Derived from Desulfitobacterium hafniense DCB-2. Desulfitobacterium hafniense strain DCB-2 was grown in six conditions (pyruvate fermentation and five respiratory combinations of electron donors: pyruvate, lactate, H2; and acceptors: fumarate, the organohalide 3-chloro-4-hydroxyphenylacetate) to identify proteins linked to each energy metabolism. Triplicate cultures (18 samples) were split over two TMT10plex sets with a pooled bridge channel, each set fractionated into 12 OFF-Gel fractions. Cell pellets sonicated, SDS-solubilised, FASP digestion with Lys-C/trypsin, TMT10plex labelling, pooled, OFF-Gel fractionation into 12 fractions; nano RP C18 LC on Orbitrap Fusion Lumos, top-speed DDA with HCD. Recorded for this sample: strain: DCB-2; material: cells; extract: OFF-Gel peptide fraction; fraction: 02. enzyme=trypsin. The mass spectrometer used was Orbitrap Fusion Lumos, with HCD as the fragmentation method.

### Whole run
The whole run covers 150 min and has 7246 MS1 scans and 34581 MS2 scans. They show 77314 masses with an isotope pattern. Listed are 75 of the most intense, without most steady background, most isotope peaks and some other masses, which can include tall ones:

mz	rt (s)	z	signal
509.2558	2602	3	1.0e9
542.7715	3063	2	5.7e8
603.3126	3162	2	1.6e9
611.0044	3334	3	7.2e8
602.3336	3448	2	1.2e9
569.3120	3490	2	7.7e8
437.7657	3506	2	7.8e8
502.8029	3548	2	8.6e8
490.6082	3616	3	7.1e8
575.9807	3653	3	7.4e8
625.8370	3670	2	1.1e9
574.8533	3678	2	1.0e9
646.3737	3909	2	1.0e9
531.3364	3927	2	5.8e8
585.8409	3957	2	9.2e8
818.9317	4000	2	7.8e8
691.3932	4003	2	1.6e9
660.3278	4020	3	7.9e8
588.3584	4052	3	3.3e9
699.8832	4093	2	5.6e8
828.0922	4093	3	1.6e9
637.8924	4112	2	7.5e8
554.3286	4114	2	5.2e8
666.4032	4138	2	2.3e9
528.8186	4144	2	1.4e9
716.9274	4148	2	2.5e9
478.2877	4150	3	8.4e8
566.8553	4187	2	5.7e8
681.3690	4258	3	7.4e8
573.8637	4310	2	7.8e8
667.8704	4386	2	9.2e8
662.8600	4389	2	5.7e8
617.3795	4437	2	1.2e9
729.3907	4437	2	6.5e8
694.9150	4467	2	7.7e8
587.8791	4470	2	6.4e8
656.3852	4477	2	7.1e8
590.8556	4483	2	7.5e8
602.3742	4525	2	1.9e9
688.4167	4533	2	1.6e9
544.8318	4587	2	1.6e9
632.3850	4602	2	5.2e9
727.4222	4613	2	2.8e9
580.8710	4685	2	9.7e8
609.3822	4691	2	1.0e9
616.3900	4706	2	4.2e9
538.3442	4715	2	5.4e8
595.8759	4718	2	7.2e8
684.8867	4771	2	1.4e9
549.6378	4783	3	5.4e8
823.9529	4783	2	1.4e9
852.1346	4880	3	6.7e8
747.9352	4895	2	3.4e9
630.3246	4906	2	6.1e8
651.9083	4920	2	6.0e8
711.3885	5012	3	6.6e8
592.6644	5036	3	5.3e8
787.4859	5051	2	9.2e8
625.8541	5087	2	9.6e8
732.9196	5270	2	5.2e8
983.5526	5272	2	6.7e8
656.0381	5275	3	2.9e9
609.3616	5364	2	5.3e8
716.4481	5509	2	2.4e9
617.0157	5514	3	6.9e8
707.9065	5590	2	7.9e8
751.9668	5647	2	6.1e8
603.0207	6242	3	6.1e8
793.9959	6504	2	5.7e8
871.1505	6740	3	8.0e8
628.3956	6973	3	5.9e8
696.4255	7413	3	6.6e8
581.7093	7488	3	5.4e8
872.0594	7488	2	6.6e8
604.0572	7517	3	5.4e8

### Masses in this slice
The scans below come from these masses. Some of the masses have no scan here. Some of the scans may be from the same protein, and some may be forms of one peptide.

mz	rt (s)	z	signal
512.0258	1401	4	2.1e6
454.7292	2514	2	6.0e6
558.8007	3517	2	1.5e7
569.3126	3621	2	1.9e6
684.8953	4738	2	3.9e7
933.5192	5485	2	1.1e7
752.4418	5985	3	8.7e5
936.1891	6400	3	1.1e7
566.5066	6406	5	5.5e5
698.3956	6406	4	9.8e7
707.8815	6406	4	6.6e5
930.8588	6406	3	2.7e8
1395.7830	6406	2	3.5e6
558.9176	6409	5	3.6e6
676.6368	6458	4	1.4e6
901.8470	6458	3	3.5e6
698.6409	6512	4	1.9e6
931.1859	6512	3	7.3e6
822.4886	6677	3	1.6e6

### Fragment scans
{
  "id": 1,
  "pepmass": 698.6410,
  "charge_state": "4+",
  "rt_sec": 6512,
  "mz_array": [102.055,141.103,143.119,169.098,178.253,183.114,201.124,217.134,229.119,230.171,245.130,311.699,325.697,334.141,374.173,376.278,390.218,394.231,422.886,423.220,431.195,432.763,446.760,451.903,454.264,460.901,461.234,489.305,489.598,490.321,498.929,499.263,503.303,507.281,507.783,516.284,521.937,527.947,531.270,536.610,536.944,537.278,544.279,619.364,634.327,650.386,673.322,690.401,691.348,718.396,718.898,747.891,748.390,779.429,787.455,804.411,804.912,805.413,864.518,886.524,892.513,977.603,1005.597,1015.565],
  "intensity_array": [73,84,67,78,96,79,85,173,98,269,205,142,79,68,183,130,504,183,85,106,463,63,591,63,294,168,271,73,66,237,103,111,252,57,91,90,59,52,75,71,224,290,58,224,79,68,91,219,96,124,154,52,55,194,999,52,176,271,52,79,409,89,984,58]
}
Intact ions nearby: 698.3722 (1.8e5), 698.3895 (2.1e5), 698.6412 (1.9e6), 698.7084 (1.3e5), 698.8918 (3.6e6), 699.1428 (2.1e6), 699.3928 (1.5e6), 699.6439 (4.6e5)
Interpretation: [+229.1629]-SHPVELIPFEGIEVEVPAQ[+0.9840]NK[+229.1629] [confident, 98%]
Peak annotations:
376.278	y1
490.321	y2
619.364	y3
690.401	y4
787.455	y5
394.231	y5(2+)
886.524	y6
1015.565	y7
454.264	b2
650.386	b4
325.697	b4(2+)
779.429	b5
390.218	b5(2+)
892.513	b6
446.760	b6(2+)
1005.597	b7
503.303	b7(2+)
718.396	b11(2+)
864.518	a6
977.603	a7
141.103	PA-CO internal
169.098	PA internal
201.124	VE-CO internal
217.134	PF-CO internal
229.119	VE internal
245.130	PF internal
334.141	FEG internal
374.173	PFE internal
431.195	PFEG internal
544.279	PFEGI internal
673.322	PFEGIE internal
102.055	E immonium
230.171	cleaved tag
718.898	b11(2+) iso1

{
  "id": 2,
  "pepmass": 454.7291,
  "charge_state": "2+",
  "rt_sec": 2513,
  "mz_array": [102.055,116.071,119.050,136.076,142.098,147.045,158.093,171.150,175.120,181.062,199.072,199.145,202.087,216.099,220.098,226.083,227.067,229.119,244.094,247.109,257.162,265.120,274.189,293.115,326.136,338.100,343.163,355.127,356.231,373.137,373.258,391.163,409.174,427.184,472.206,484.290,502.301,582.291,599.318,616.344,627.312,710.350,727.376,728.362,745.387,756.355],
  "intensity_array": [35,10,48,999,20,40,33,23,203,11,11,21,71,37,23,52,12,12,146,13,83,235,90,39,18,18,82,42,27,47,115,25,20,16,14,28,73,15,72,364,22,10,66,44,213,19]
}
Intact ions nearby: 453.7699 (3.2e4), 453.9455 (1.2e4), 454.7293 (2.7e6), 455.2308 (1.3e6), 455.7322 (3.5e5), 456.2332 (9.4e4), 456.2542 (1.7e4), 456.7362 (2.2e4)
Interpretation: YENEVVR [confident, 99%]
Peak annotations:
175.120	y1
274.189	y2
373.258	y3
502.301	y4
616.344	y5
745.387	y6
293.115	b2
158.093	y1-NH3
257.162	y2-NH3
356.231	y3-NH3
484.290	y4-H2O
599.318	y5-NH3
727.376	y6-H2O
728.362	y6-NH3
265.120	a2
171.150	VV-CO internal
199.145	VV internal
216.099	EN-CO internal
226.083	EN-H2O internal
229.119	EV internal
244.094	EN internal
343.163	NEV internal
355.127	ENE-H2O internal
373.137	ENE internal
472.206	ENEV internal
102.055	E immonium
136.076	Y immonium

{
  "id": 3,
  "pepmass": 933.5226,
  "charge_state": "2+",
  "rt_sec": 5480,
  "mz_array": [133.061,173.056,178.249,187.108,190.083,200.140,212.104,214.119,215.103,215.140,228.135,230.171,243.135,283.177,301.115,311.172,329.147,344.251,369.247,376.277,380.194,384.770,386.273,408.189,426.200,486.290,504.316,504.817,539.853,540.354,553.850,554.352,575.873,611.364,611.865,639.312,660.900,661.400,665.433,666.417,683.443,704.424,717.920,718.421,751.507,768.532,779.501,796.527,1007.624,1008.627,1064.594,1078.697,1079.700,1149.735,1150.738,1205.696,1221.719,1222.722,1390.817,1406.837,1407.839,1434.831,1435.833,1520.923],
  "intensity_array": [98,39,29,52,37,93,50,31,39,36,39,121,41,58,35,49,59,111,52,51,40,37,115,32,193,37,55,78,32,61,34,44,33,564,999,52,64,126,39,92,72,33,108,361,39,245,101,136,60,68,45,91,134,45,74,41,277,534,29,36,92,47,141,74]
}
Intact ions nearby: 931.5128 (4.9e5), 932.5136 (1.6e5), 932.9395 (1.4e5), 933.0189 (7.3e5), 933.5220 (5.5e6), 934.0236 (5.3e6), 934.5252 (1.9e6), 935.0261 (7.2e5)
Interpretation: [+229.1629]-RPISIPGGVDVNIEGN [confident, 99%]
Peak annotations:
133.061	y1
190.083	y2
386.273	b1
683.443	b4
796.527	b5
1007.624	b8
504.316	b8(2+)
553.850	b9(2+)
1221.719	b10
611.364	b10(2+)
660.900	b11(2+)
1434.831	b12
717.920	b12(2+)
173.056	y2-NH3
301.115	y3-H2O
665.433	b4-H2O
666.417	b4-NH3
779.501	b5-NH3
768.532	a5
1406.837	a12
212.104	PGG internal
214.119	GGV internal
311.172	PGGV internal
329.147	DVN internal
426.200	PGGVD internal
230.171	cleaved tag
554.352	b9(2+) iso1
1008.627	b8 iso1

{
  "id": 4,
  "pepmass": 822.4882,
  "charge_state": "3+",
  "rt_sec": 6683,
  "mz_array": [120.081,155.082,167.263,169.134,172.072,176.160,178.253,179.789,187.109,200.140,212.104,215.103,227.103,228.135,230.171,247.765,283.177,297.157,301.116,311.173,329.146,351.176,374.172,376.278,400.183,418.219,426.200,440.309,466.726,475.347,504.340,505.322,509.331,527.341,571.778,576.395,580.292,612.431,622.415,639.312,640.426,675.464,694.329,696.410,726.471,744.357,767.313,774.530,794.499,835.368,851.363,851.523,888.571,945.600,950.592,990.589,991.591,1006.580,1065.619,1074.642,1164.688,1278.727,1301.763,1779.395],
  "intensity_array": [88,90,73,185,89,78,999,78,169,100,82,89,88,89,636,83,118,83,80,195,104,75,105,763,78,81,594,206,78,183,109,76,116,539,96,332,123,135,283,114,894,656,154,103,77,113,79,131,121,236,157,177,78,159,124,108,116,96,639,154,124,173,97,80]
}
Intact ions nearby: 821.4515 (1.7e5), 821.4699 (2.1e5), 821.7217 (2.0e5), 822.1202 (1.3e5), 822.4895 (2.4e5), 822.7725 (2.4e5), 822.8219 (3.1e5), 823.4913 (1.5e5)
Interpretation: [+229.1629]-PISIPGGVDVNIEGNVVTVK[+229.1629] [confident, 99%]
Peak annotations:
376.278	y1
475.347	y2
576.395	y3
675.464	y4
774.530	y5
888.571	y6
945.600	y7
1074.642	y8
1301.763	y10
440.309	b2
527.341	b3
640.426	b4
794.499	b6
851.523	b7
950.592	b8
1065.619	b9
1164.688	b10
1278.727	b11
509.331	b3-H2O
622.415	b4-H2O
612.431	a4
155.082	PG internal
172.072	GN internal
187.109	VD-CO internal
200.140	NI-CO internal
212.104	PGG internal
215.103	VD internal
228.135	NI internal
301.116	EGN internal
311.173	PGGV internal
329.146	DVN internal
400.183	EGNV internal
426.200	PGGVD internal
230.171	cleaved tag

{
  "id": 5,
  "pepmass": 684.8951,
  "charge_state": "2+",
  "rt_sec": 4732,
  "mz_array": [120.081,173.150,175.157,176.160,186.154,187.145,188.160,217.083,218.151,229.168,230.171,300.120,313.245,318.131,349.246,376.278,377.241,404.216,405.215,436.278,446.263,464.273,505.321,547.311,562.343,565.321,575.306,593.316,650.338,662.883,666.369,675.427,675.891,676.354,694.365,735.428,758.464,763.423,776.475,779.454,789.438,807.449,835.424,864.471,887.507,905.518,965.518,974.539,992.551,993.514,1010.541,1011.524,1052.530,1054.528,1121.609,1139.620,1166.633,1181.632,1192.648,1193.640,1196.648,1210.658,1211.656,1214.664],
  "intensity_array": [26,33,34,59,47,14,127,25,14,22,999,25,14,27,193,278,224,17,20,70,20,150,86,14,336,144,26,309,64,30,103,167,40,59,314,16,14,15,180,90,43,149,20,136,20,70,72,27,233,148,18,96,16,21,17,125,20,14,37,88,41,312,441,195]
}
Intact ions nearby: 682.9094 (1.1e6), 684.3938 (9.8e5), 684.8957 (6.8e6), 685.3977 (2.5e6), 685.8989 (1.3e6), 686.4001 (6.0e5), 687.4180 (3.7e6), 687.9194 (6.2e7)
Interpretation: [+229.1629]-FSETLGEK[+229.1629] [confident, 99%]
Peak annotations:
376.278	y1
505.321	y2
562.343	y3
675.427	y4
776.475	y5
905.518	y6
992.551	y7
377.241	b1
464.273	b2
593.316	b3
694.365	b4
807.449	b5
864.471	b6
993.514	b7
758.464	y5-H2O
887.507	y6-H2O
974.539	y7-H2O
446.263	b2-H2O
575.306	b3-H2O
676.354	b4-H2O
789.438	b5-H2O
349.246	a1
436.278	a2
565.321	a3
666.369	a4
779.454	a5
965.518	a7
675.891	parent-H2O(2+)
217.083	SE internal
300.120	SET-H2O internal
318.131	SET internal
120.081	F immonium
230.171	cleaved tag

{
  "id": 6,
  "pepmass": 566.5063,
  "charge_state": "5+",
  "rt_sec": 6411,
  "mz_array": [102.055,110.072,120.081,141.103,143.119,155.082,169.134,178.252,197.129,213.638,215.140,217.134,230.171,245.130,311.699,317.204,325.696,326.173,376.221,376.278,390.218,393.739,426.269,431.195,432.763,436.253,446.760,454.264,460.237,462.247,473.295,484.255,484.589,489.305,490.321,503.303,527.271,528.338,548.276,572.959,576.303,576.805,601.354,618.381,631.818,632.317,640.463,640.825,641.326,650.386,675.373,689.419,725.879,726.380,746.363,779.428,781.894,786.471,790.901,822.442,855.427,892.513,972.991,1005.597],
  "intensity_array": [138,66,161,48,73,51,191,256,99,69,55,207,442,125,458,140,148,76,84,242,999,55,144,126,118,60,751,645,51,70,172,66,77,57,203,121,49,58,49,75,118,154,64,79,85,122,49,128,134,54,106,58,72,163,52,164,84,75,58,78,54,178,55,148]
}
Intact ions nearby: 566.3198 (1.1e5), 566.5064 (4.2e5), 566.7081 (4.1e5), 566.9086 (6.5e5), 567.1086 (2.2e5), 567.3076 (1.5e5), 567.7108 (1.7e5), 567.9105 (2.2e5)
Compared with scan 1, this peptide measures about 36.96 Da heavier. The peaks in common include that scan's b5, b5(2+), b6, b6(2+), b7, b7(2+), y1 and y2.
Interpretation: [+229.1629]-SHPVELIPFEGIEVEVPAQNK[+229.1629] + a calcium ion in place of two protons (+37.947 Da) (site open) [fairly confident, 90%]
Peak annotations:
376.278	y1
490.321	y2
618.381	y3
689.419	y4
786.471	y5
393.739	y5(2+)
576.303	y8(2+)
640.825	y9(2+)
725.879	y11(2+)
317.204	b1
454.264	b2
650.386	b4
325.696	b4(2+)
779.428	b5
390.218	b5(2+)
892.513	b6
446.760	b6(2+)
1005.597	b7
503.303	b7(2+)
473.295	y2-NH3
601.354	y3-NH3
631.818	y9-H2O(2+)
632.317	y9-NH3(2+)
855.427	y13-NH3(2+)
436.253	b2-H2O
426.269	a2
169.134	PV-CO internal
197.129	PV internal
217.134	PF-CO internal
245.130	PF internal
326.173	PVE internal
431.195	PFEG internal
102.055	E immonium
110.072	H immonium
120.081	F immonium
230.171	cleaved tag
576.805	y8(2+) iso1
641.326	y9(2+) iso1

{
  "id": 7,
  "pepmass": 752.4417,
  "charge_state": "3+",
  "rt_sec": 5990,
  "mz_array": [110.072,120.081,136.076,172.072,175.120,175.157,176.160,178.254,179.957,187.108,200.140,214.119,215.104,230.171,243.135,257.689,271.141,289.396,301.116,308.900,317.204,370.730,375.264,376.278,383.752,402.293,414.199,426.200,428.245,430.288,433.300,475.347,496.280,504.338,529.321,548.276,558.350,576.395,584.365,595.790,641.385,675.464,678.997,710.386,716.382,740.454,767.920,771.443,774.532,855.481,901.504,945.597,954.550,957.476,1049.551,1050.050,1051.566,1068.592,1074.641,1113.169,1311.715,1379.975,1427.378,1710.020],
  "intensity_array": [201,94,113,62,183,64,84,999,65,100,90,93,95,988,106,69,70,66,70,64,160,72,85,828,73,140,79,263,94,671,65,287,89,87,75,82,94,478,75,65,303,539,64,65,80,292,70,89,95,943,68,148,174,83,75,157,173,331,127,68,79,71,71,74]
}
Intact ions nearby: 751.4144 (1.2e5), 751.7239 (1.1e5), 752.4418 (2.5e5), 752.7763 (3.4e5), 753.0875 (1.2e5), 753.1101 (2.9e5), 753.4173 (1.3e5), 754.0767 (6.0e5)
Relative to scan 4, this peptide measures about 210.14 Da lighter. Recurring here: scan 4's y1, y2, y3, y4, y5, y7 and y8. Shifted by that mass: that scan's b3 to 317.204 (b1 here), b4 to 430.288 (b2 here), b6 to 584.365 (b4 here), b7 to 641.385 (b5 here), b8 to 740.454 (b6 here).
Interpretation: [+229.1629]-SIPGGVDVNIEGNVVTVK[+229.1629] [confident, 99%]
Peak annotations:
376.278	y1
475.347	y2
576.395	y3
675.464	y4
774.532	y5
945.597	y7
1074.641	y8
317.204	b1
430.288	b2
584.365	b4
641.385	b5
740.454	b6
855.481	b7
954.550	b8
1068.592	b9
1051.566	b9-NH3
402.293	a2
172.072	GN internal
187.108	VD-CO internal
214.119	VN internal
215.104	VD internal
243.135	IE internal
271.141	GNV internal
301.116	EGN internal
414.199	NIEG internal
426.200	PGGVD internal
230.171	cleaved tag

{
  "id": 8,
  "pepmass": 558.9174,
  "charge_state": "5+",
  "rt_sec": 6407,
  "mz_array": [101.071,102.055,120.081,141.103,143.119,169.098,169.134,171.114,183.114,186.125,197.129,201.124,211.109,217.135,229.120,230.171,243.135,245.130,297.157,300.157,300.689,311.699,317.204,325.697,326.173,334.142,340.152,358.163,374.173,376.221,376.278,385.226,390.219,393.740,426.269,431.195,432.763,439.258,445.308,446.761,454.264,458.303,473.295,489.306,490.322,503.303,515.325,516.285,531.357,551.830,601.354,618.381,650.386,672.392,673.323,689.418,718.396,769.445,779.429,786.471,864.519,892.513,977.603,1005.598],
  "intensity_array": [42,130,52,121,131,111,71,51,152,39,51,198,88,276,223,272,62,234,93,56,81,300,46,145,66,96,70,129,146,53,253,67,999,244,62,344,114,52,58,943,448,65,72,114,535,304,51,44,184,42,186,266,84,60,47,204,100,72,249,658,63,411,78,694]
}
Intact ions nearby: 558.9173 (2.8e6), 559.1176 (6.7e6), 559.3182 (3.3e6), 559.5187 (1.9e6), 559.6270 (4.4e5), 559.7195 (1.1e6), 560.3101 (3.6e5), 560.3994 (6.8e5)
Against scan 1, the neutral mass is about 0.98 Da lighter. Shared peaks include that scan's b5(2+), b6, b6(2+), b7, b7(2+), b11(2+), y1 and y2. Shifted by that mass, divided by the ion's charge: scan 1's y3 to 618.381, y4 to 689.418, y5 to 786.471, y5(2+) to 393.740.
Interpretation: [+229.1629]-SHPVELIPFEGIEVEVPAQNK[+229.1629] [confident, 99%]
Peak annotations:
376.278	y1
490.322	y2
618.381	y3
689.418	y4
786.471	y5
393.740	y5(2+)
317.204	b1
454.264	b2
650.386	b4
325.697	b4(2+)
779.429	b5
390.219	b5(2+)
892.513	b6
446.761	b6(2+)
1005.598	b7
503.303	b7(2+)
551.830	b8(2+)
718.396	b11(2+)
473.295	y2-NH3
601.354	y3-NH3
672.392	y4-NH3
769.445	y5-NH3
385.226	y5-NH3(2+)
426.269	a2
864.519	a6
977.603	a7
141.103	PA-CO internal
143.119	GI-CO internal
169.098	PA internal
169.134	PV-CO internal
171.114	GI internal
197.129	PV internal
201.124	VE-CO internal
211.109	VE-H2O internal
217.135	PF-CO internal
229.120	VE internal
243.135	EL internal
245.130	PF internal
297.157	PAQ internal
300.157	EGI internal
326.173	PVE internal
334.142	FEG internal
340.152	EVE-H2O internal
358.163	EVE internal
374.173	PFE internal
431.195	PFEG internal
439.258	PVEL internal
673.323	PFEGIE internal
101.071	Q immonium
102.055	E immonium
120.081	F immonium
230.171	cleaved tag

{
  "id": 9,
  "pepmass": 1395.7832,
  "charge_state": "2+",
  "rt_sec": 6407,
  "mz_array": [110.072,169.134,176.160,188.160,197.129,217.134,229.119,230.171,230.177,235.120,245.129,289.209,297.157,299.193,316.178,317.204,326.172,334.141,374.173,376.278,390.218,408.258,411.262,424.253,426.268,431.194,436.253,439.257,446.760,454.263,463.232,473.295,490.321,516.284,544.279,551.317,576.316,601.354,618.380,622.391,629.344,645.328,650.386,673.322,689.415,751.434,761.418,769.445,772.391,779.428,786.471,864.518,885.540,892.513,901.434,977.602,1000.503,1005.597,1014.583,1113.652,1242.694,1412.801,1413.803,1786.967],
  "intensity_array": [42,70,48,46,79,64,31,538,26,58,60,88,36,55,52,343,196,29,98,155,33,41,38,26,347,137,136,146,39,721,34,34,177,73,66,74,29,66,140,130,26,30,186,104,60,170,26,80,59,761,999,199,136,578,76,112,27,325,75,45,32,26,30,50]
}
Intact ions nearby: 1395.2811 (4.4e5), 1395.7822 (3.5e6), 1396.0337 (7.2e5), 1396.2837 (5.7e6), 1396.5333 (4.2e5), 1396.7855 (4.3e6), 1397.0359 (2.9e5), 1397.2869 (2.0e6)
The same neutral mass as scan 8, at another charge and at about the same time. The peaks in common include that scan's b5, b6, b7, y1, y2, y3, y4 and y5.
Interpretation: [+229.1629]-SHPVELIPFEGIEVEVPAQNK[+229.1629] [confident, 99%]
Peak annotations:
376.278	y1
490.321	y2
618.380	y3
689.415	y4
786.471	y5
885.540	y6
1014.583	y7
1113.652	y8
1242.694	y9
1412.801	y11
317.204	b1
454.263	b2
551.317	b3
650.386	b4
779.428	b5
892.513	b6
1005.597	b7
473.295	y2-NH3
601.354	y3-NH3
769.445	y5-NH3
436.253	b2-H2O
761.418	b5-H2O
289.209	a1
426.268	a2
622.391	a4
751.434	a5
864.518	a6
977.602	a7
169.134	PV-CO internal
197.129	PV internal
217.134	PF-CO internal
229.119	VE internal
235.120	HP internal
245.129	PF internal
297.157	PAQ internal
326.172	PVE internal
334.141	FEG internal
374.173	PFE internal
431.194	PFEG internal
439.257	PVEL internal
463.232	HPVE internal
544.279	PFEGI internal
673.322	PFEGIE internal
110.072	H immonium
230.171	cleaved tag
1413.803	y11 iso1

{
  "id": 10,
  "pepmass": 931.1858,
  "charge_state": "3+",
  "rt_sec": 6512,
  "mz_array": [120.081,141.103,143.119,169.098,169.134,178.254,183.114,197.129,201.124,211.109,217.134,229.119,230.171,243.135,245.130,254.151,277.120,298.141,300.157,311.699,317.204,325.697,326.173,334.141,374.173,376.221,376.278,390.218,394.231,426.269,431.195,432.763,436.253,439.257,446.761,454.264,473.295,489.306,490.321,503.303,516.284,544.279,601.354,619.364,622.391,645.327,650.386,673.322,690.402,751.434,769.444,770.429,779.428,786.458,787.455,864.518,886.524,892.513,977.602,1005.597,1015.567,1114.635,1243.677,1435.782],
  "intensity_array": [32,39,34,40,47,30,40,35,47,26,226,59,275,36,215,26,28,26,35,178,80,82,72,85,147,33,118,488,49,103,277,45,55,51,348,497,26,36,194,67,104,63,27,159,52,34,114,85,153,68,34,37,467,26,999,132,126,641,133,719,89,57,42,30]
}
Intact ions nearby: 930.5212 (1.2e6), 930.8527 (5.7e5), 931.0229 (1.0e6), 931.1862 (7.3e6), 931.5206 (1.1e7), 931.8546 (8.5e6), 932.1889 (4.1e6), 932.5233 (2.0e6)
The same neutral mass as scan 1, in a different charge state and at about the same time. Recurring here: that scan's y1, y2, y3, y4, y5, y5(2+), y6 and y7.
Interpretation: [+229.1629]-SHPVELIPFEGIEVEVPAQ[+0.9840]NK[+229.1629] [confident, 99%]
Peak annotations:
376.278	y1
490.321	y2
619.364	y3
690.402	y4
787.455	y5
394.231	y5(2+)
886.524	y6
1015.567	y7
1114.635	y8
1243.677	y9
317.204	b1
454.264	b2
650.386	b4
325.697	b4(2+)
779.428	b5
390.218	b5(2+)
892.513	b6
446.761	b6(2+)
1005.597	b7
503.303	b7(2+)
1435.782	b11
473.295	y2-NH3
601.354	y3-H2O
770.429	y5-NH3
436.253	b2-H2O
426.269	a2
622.391	a4
751.434	a5
864.518	a6
977.602	a7
141.103	PA-CO internal
169.098	PA internal
169.134	PV-CO internal
197.129	PV internal
201.124	VE-CO internal
211.109	VE-H2O internal
217.134	PF-CO internal
229.119	VE internal
243.135	EL internal
245.130	PF internal
277.120	FE internal
298.141	PAQ[+0.9840] internal
300.157	EGI internal
326.173	PVE internal
334.141	FEG internal
374.173	PFE internal
431.195	PFEG internal
439.257	PVEL internal
544.279	PFEGI internal
673.322	PFEGIE internal
120.081	F immonium
230.171	cleaved tag

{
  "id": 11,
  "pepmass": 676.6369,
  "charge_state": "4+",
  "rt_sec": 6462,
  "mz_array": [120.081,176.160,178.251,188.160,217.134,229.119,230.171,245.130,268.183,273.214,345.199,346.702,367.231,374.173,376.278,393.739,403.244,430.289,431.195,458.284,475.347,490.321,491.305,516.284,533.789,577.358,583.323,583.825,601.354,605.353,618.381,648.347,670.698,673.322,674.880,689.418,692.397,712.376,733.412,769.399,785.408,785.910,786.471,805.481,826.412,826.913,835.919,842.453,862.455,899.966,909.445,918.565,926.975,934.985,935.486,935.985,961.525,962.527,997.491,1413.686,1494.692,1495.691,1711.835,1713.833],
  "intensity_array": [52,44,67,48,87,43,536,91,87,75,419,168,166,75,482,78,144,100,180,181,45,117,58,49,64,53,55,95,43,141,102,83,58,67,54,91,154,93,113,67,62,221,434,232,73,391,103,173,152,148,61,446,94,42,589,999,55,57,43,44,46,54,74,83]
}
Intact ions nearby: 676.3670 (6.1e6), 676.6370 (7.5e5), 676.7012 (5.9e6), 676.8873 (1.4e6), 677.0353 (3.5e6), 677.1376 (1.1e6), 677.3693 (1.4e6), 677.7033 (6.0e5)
Relative to scan 8, the neutral mass is about 87.03 Da lighter. Recurring here: scan 8's y1, y2, y3, y4, y5 and y5(2+). Shifted by that mass, divided by the ion's charge: that scan's b2 to 367.231 (b1 here), b5 to 692.397 (b4 here), b5(2+) to 346.702 (b4(2+) here), b6 to 805.481 (b5 here), b6(2+) to 403.244 (b5(2+) here).
Interpretation: [+229.1629]-HPVELIPFEGIEVEVPAQNK[+229.1629] [confident, 99%]
Peak annotations:
376.278	y1
490.321	y2
618.381	y3
689.418	y4
786.471	y5
393.739	y5(2+)
367.231	b1
692.397	b4
346.702	b4(2+)
805.481	b5
403.244	b5(2+)
918.565	b6
674.880	b10(2+)
601.354	y3-NH3
374.173	PFE internal
431.195	PFEG internal
673.322	PFEGIE internal
120.081	F immonium
230.171	cleaved tag

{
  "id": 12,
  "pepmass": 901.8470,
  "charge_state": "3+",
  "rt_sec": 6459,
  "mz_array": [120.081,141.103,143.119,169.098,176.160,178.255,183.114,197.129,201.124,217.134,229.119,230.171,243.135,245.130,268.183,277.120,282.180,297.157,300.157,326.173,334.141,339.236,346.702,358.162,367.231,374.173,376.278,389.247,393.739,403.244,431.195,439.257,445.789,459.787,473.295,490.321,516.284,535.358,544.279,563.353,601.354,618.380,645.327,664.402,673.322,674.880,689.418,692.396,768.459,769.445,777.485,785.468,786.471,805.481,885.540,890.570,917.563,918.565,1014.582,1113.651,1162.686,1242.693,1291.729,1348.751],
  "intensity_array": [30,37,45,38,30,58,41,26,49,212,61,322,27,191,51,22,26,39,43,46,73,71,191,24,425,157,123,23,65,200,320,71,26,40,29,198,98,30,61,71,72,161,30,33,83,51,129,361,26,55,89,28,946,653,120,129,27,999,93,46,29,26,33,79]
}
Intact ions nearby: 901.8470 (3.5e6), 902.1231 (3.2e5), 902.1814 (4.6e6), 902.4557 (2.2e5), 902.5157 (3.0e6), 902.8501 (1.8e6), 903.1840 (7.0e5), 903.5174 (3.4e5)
The same neutral mass as scan 11, in a different charge state and at about the same time. Recurring here: scan 11's b6, b10(2+), y1, y2, y3, y4, y5 and y5(2+).
Interpretation: [+229.1629]-HPVELIPFEGIEVEVPAQNK[+229.1629] [confident, 99%]
Peak annotations:
376.278	y1
490.321	y2
618.380	y3
689.418	y4
786.471	y5
393.739	y5(2+)
885.540	y6
1014.582	y7
1113.651	y8
1242.693	y9
367.231	b1
563.353	b3
282.180	b3(2+)
692.396	b4
346.702	b4(2+)
805.481	b5
403.244	b5(2+)
918.565	b6
459.787	b6(2+)
1162.686	b8
1291.729	b9
1348.751	b10
674.880	b10(2+)
473.295	y2-NH3
601.354	y3-NH3
769.445	y5-NH3
339.236	a1
535.358	a3
664.402	a4
777.485	a5
890.570	a6
141.103	PA-CO internal
169.098	PA internal
197.129	PV internal
201.124	VE-CO internal
217.134	PF-CO internal
229.119	VE internal
243.135	EL internal
245.130	PF internal
277.120	FE internal
297.157	PAQ internal
300.157	EGI internal
326.173	PVE internal
334.141	FEG internal
358.162	EVE internal
374.173	PFE internal
431.195	PFEG internal
439.257	PVEL internal
544.279	PFEGI internal
673.322	PFEGIE internal
120.081	F immonium
230.171	cleaved tag

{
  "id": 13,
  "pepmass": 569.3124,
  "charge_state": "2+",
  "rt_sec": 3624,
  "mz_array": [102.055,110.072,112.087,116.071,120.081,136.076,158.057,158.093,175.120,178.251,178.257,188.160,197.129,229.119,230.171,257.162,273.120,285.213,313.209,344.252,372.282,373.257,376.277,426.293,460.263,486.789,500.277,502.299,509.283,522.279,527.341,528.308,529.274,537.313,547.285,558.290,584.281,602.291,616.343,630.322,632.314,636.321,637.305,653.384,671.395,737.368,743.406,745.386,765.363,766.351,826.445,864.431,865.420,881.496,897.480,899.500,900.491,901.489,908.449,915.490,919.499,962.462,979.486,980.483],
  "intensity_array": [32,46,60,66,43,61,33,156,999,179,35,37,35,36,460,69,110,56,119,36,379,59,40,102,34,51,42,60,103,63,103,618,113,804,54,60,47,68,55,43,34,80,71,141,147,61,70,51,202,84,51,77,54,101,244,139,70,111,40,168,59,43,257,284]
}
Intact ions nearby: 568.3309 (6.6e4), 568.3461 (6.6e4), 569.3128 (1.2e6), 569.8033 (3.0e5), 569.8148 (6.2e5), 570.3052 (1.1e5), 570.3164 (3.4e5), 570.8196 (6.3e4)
Relative to scan 2, this peptide measures about 229.17 Da heavier. The peaks in common include that scan's y1, y3, y4, y5 and y6. Moved by the same mass: scan 2's b2 to 522.279.
Interpretation: [+229.1629]-YENEVVR [confident, 99%]
Peak annotations:
175.120	y1
373.257	y3
502.299	y4
616.343	y5
745.386	y6
522.279	b2
636.321	b3
765.363	b4
864.431	b5
158.093	y1-NH3
257.162	y2-NH3
737.368	a4
102.055	E immonium
112.087	R-NH3 immonium
136.076	Y immonium
230.171	cleaved tag

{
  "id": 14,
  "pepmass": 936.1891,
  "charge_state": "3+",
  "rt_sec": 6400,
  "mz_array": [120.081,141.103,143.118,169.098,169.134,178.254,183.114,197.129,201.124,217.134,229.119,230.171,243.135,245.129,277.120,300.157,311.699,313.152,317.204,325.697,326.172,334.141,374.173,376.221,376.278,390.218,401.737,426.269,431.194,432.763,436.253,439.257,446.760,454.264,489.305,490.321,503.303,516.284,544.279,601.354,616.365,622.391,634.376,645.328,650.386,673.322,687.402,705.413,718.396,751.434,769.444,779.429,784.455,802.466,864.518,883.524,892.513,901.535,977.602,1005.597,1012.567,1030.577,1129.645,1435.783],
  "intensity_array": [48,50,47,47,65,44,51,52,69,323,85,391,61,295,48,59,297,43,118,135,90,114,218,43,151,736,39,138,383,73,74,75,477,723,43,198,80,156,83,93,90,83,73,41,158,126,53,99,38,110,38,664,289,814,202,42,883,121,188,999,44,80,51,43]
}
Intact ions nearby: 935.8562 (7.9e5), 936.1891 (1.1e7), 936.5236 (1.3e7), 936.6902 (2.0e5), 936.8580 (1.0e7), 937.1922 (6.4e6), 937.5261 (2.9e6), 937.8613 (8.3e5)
Interpretation: not identified

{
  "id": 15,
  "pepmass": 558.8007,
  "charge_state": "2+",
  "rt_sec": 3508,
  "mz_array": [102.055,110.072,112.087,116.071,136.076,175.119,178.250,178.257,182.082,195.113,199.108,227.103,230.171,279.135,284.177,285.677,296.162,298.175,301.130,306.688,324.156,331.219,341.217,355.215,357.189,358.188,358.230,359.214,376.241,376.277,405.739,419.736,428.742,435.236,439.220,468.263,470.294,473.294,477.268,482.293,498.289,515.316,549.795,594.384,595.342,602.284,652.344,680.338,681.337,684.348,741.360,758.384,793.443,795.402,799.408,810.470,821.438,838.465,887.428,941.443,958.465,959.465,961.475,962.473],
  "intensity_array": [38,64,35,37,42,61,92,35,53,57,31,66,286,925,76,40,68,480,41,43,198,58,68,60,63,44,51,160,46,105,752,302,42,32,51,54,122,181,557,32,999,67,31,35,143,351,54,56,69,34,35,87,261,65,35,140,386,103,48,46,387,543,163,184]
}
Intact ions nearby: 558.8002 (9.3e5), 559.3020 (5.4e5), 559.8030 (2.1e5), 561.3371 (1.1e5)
Interpretation: [+229.1629]-ERPPEPY [fairly confident, 85%]; something unlisted [doubtful, 15%]
Peak annotations:
182.082	y1
279.135	y2
602.284	y5
758.384	y6
359.214	b1
515.316	b2
355.215	b4(2+)
838.465	b5
419.736	b5(2+)
468.263	b6(2+)
741.360	y6-NH3
498.289	b2-NH3
595.342	b3-NH3
821.438	b5-NH3
331.219	a1
810.470	a5
549.795	parent-H2O(2+)
324.156	PPE internal
102.055	E immonium
112.087	R-NH3 immonium
136.076	Y immonium
230.171	cleaved tag

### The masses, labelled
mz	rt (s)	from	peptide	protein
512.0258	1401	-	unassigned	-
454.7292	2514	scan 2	YENEVVR	rplF
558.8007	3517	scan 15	[+229.1629]-ERPPEPY	rplF
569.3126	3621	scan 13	[+229.1629]-YENEVVR	rplF
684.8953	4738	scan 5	[+229.1629]-FSETLGEK[+229.1629]	Anthranilate synthase (B8FVH8)
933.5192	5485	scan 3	[+229.1629]-RPISIPGGVDVNIEGN	rplF
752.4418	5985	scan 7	[+229.1629]-SIPGGVDVNIEGNVVTVK[+229.1629]	rplF
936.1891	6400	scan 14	unassigned	-
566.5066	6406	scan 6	[+229.1629]-SHPVELIPFEGIEVEVPAQNK[+229.1629] + a calcium ion in place of two protons (+37.947 Da) (site open)	rplF
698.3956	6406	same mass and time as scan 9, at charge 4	[+229.1629]-SHPVELIPFEGIEVEVPAQNK[+229.1629]	rplF
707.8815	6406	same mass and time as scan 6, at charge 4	[+229.1629]-SHPVELIPFEGIEVEVPAQNK[+229.1629] plus a calcium ion in place of two protons (+37.947 Da), site not determined	rplF
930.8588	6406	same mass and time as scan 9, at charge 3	[+229.1629]-SHPVELIPFEGIEVEVPAQNK[+229.1629]	rplF
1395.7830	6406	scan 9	[+229.1629]-SHPVELIPFEGIEVEVPAQNK[+229.1629]	rplF
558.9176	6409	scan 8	[+229.1629]-SHPVELIPFEGIEVEVPAQNK[+229.1629]	rplF
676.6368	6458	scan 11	[+229.1629]-HPVELIPFEGIEVEVPAQNK[+229.1629]	rplF
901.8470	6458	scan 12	[+229.1629]-HPVELIPFEGIEVEVPAQNK[+229.1629]	rplF
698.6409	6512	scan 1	[+229.1629]-SHPVELIPFEGIEVEVPAQ[+0.9840]NK[+229.1629]	rplF
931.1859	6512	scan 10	[+229.1629]-SHPVELIPFEGIEVEVPAQ[+0.9840]NK[+229.1629]	rplF
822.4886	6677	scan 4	[+229.1629]-PISIPGGVDVNIEGNVVTVK[+229.1629]	rplF

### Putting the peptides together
- Scans 1, 2, 3, 4, 6, 7, 8, 9, 10, 11, 12, 13 and 15: 7 peptides of Large ribosomal subunit protein uL6 (rplF, B8G1Y1). These scans cover residues 7-27, 110-130, 151-157 and 164-170 of its 184 residues.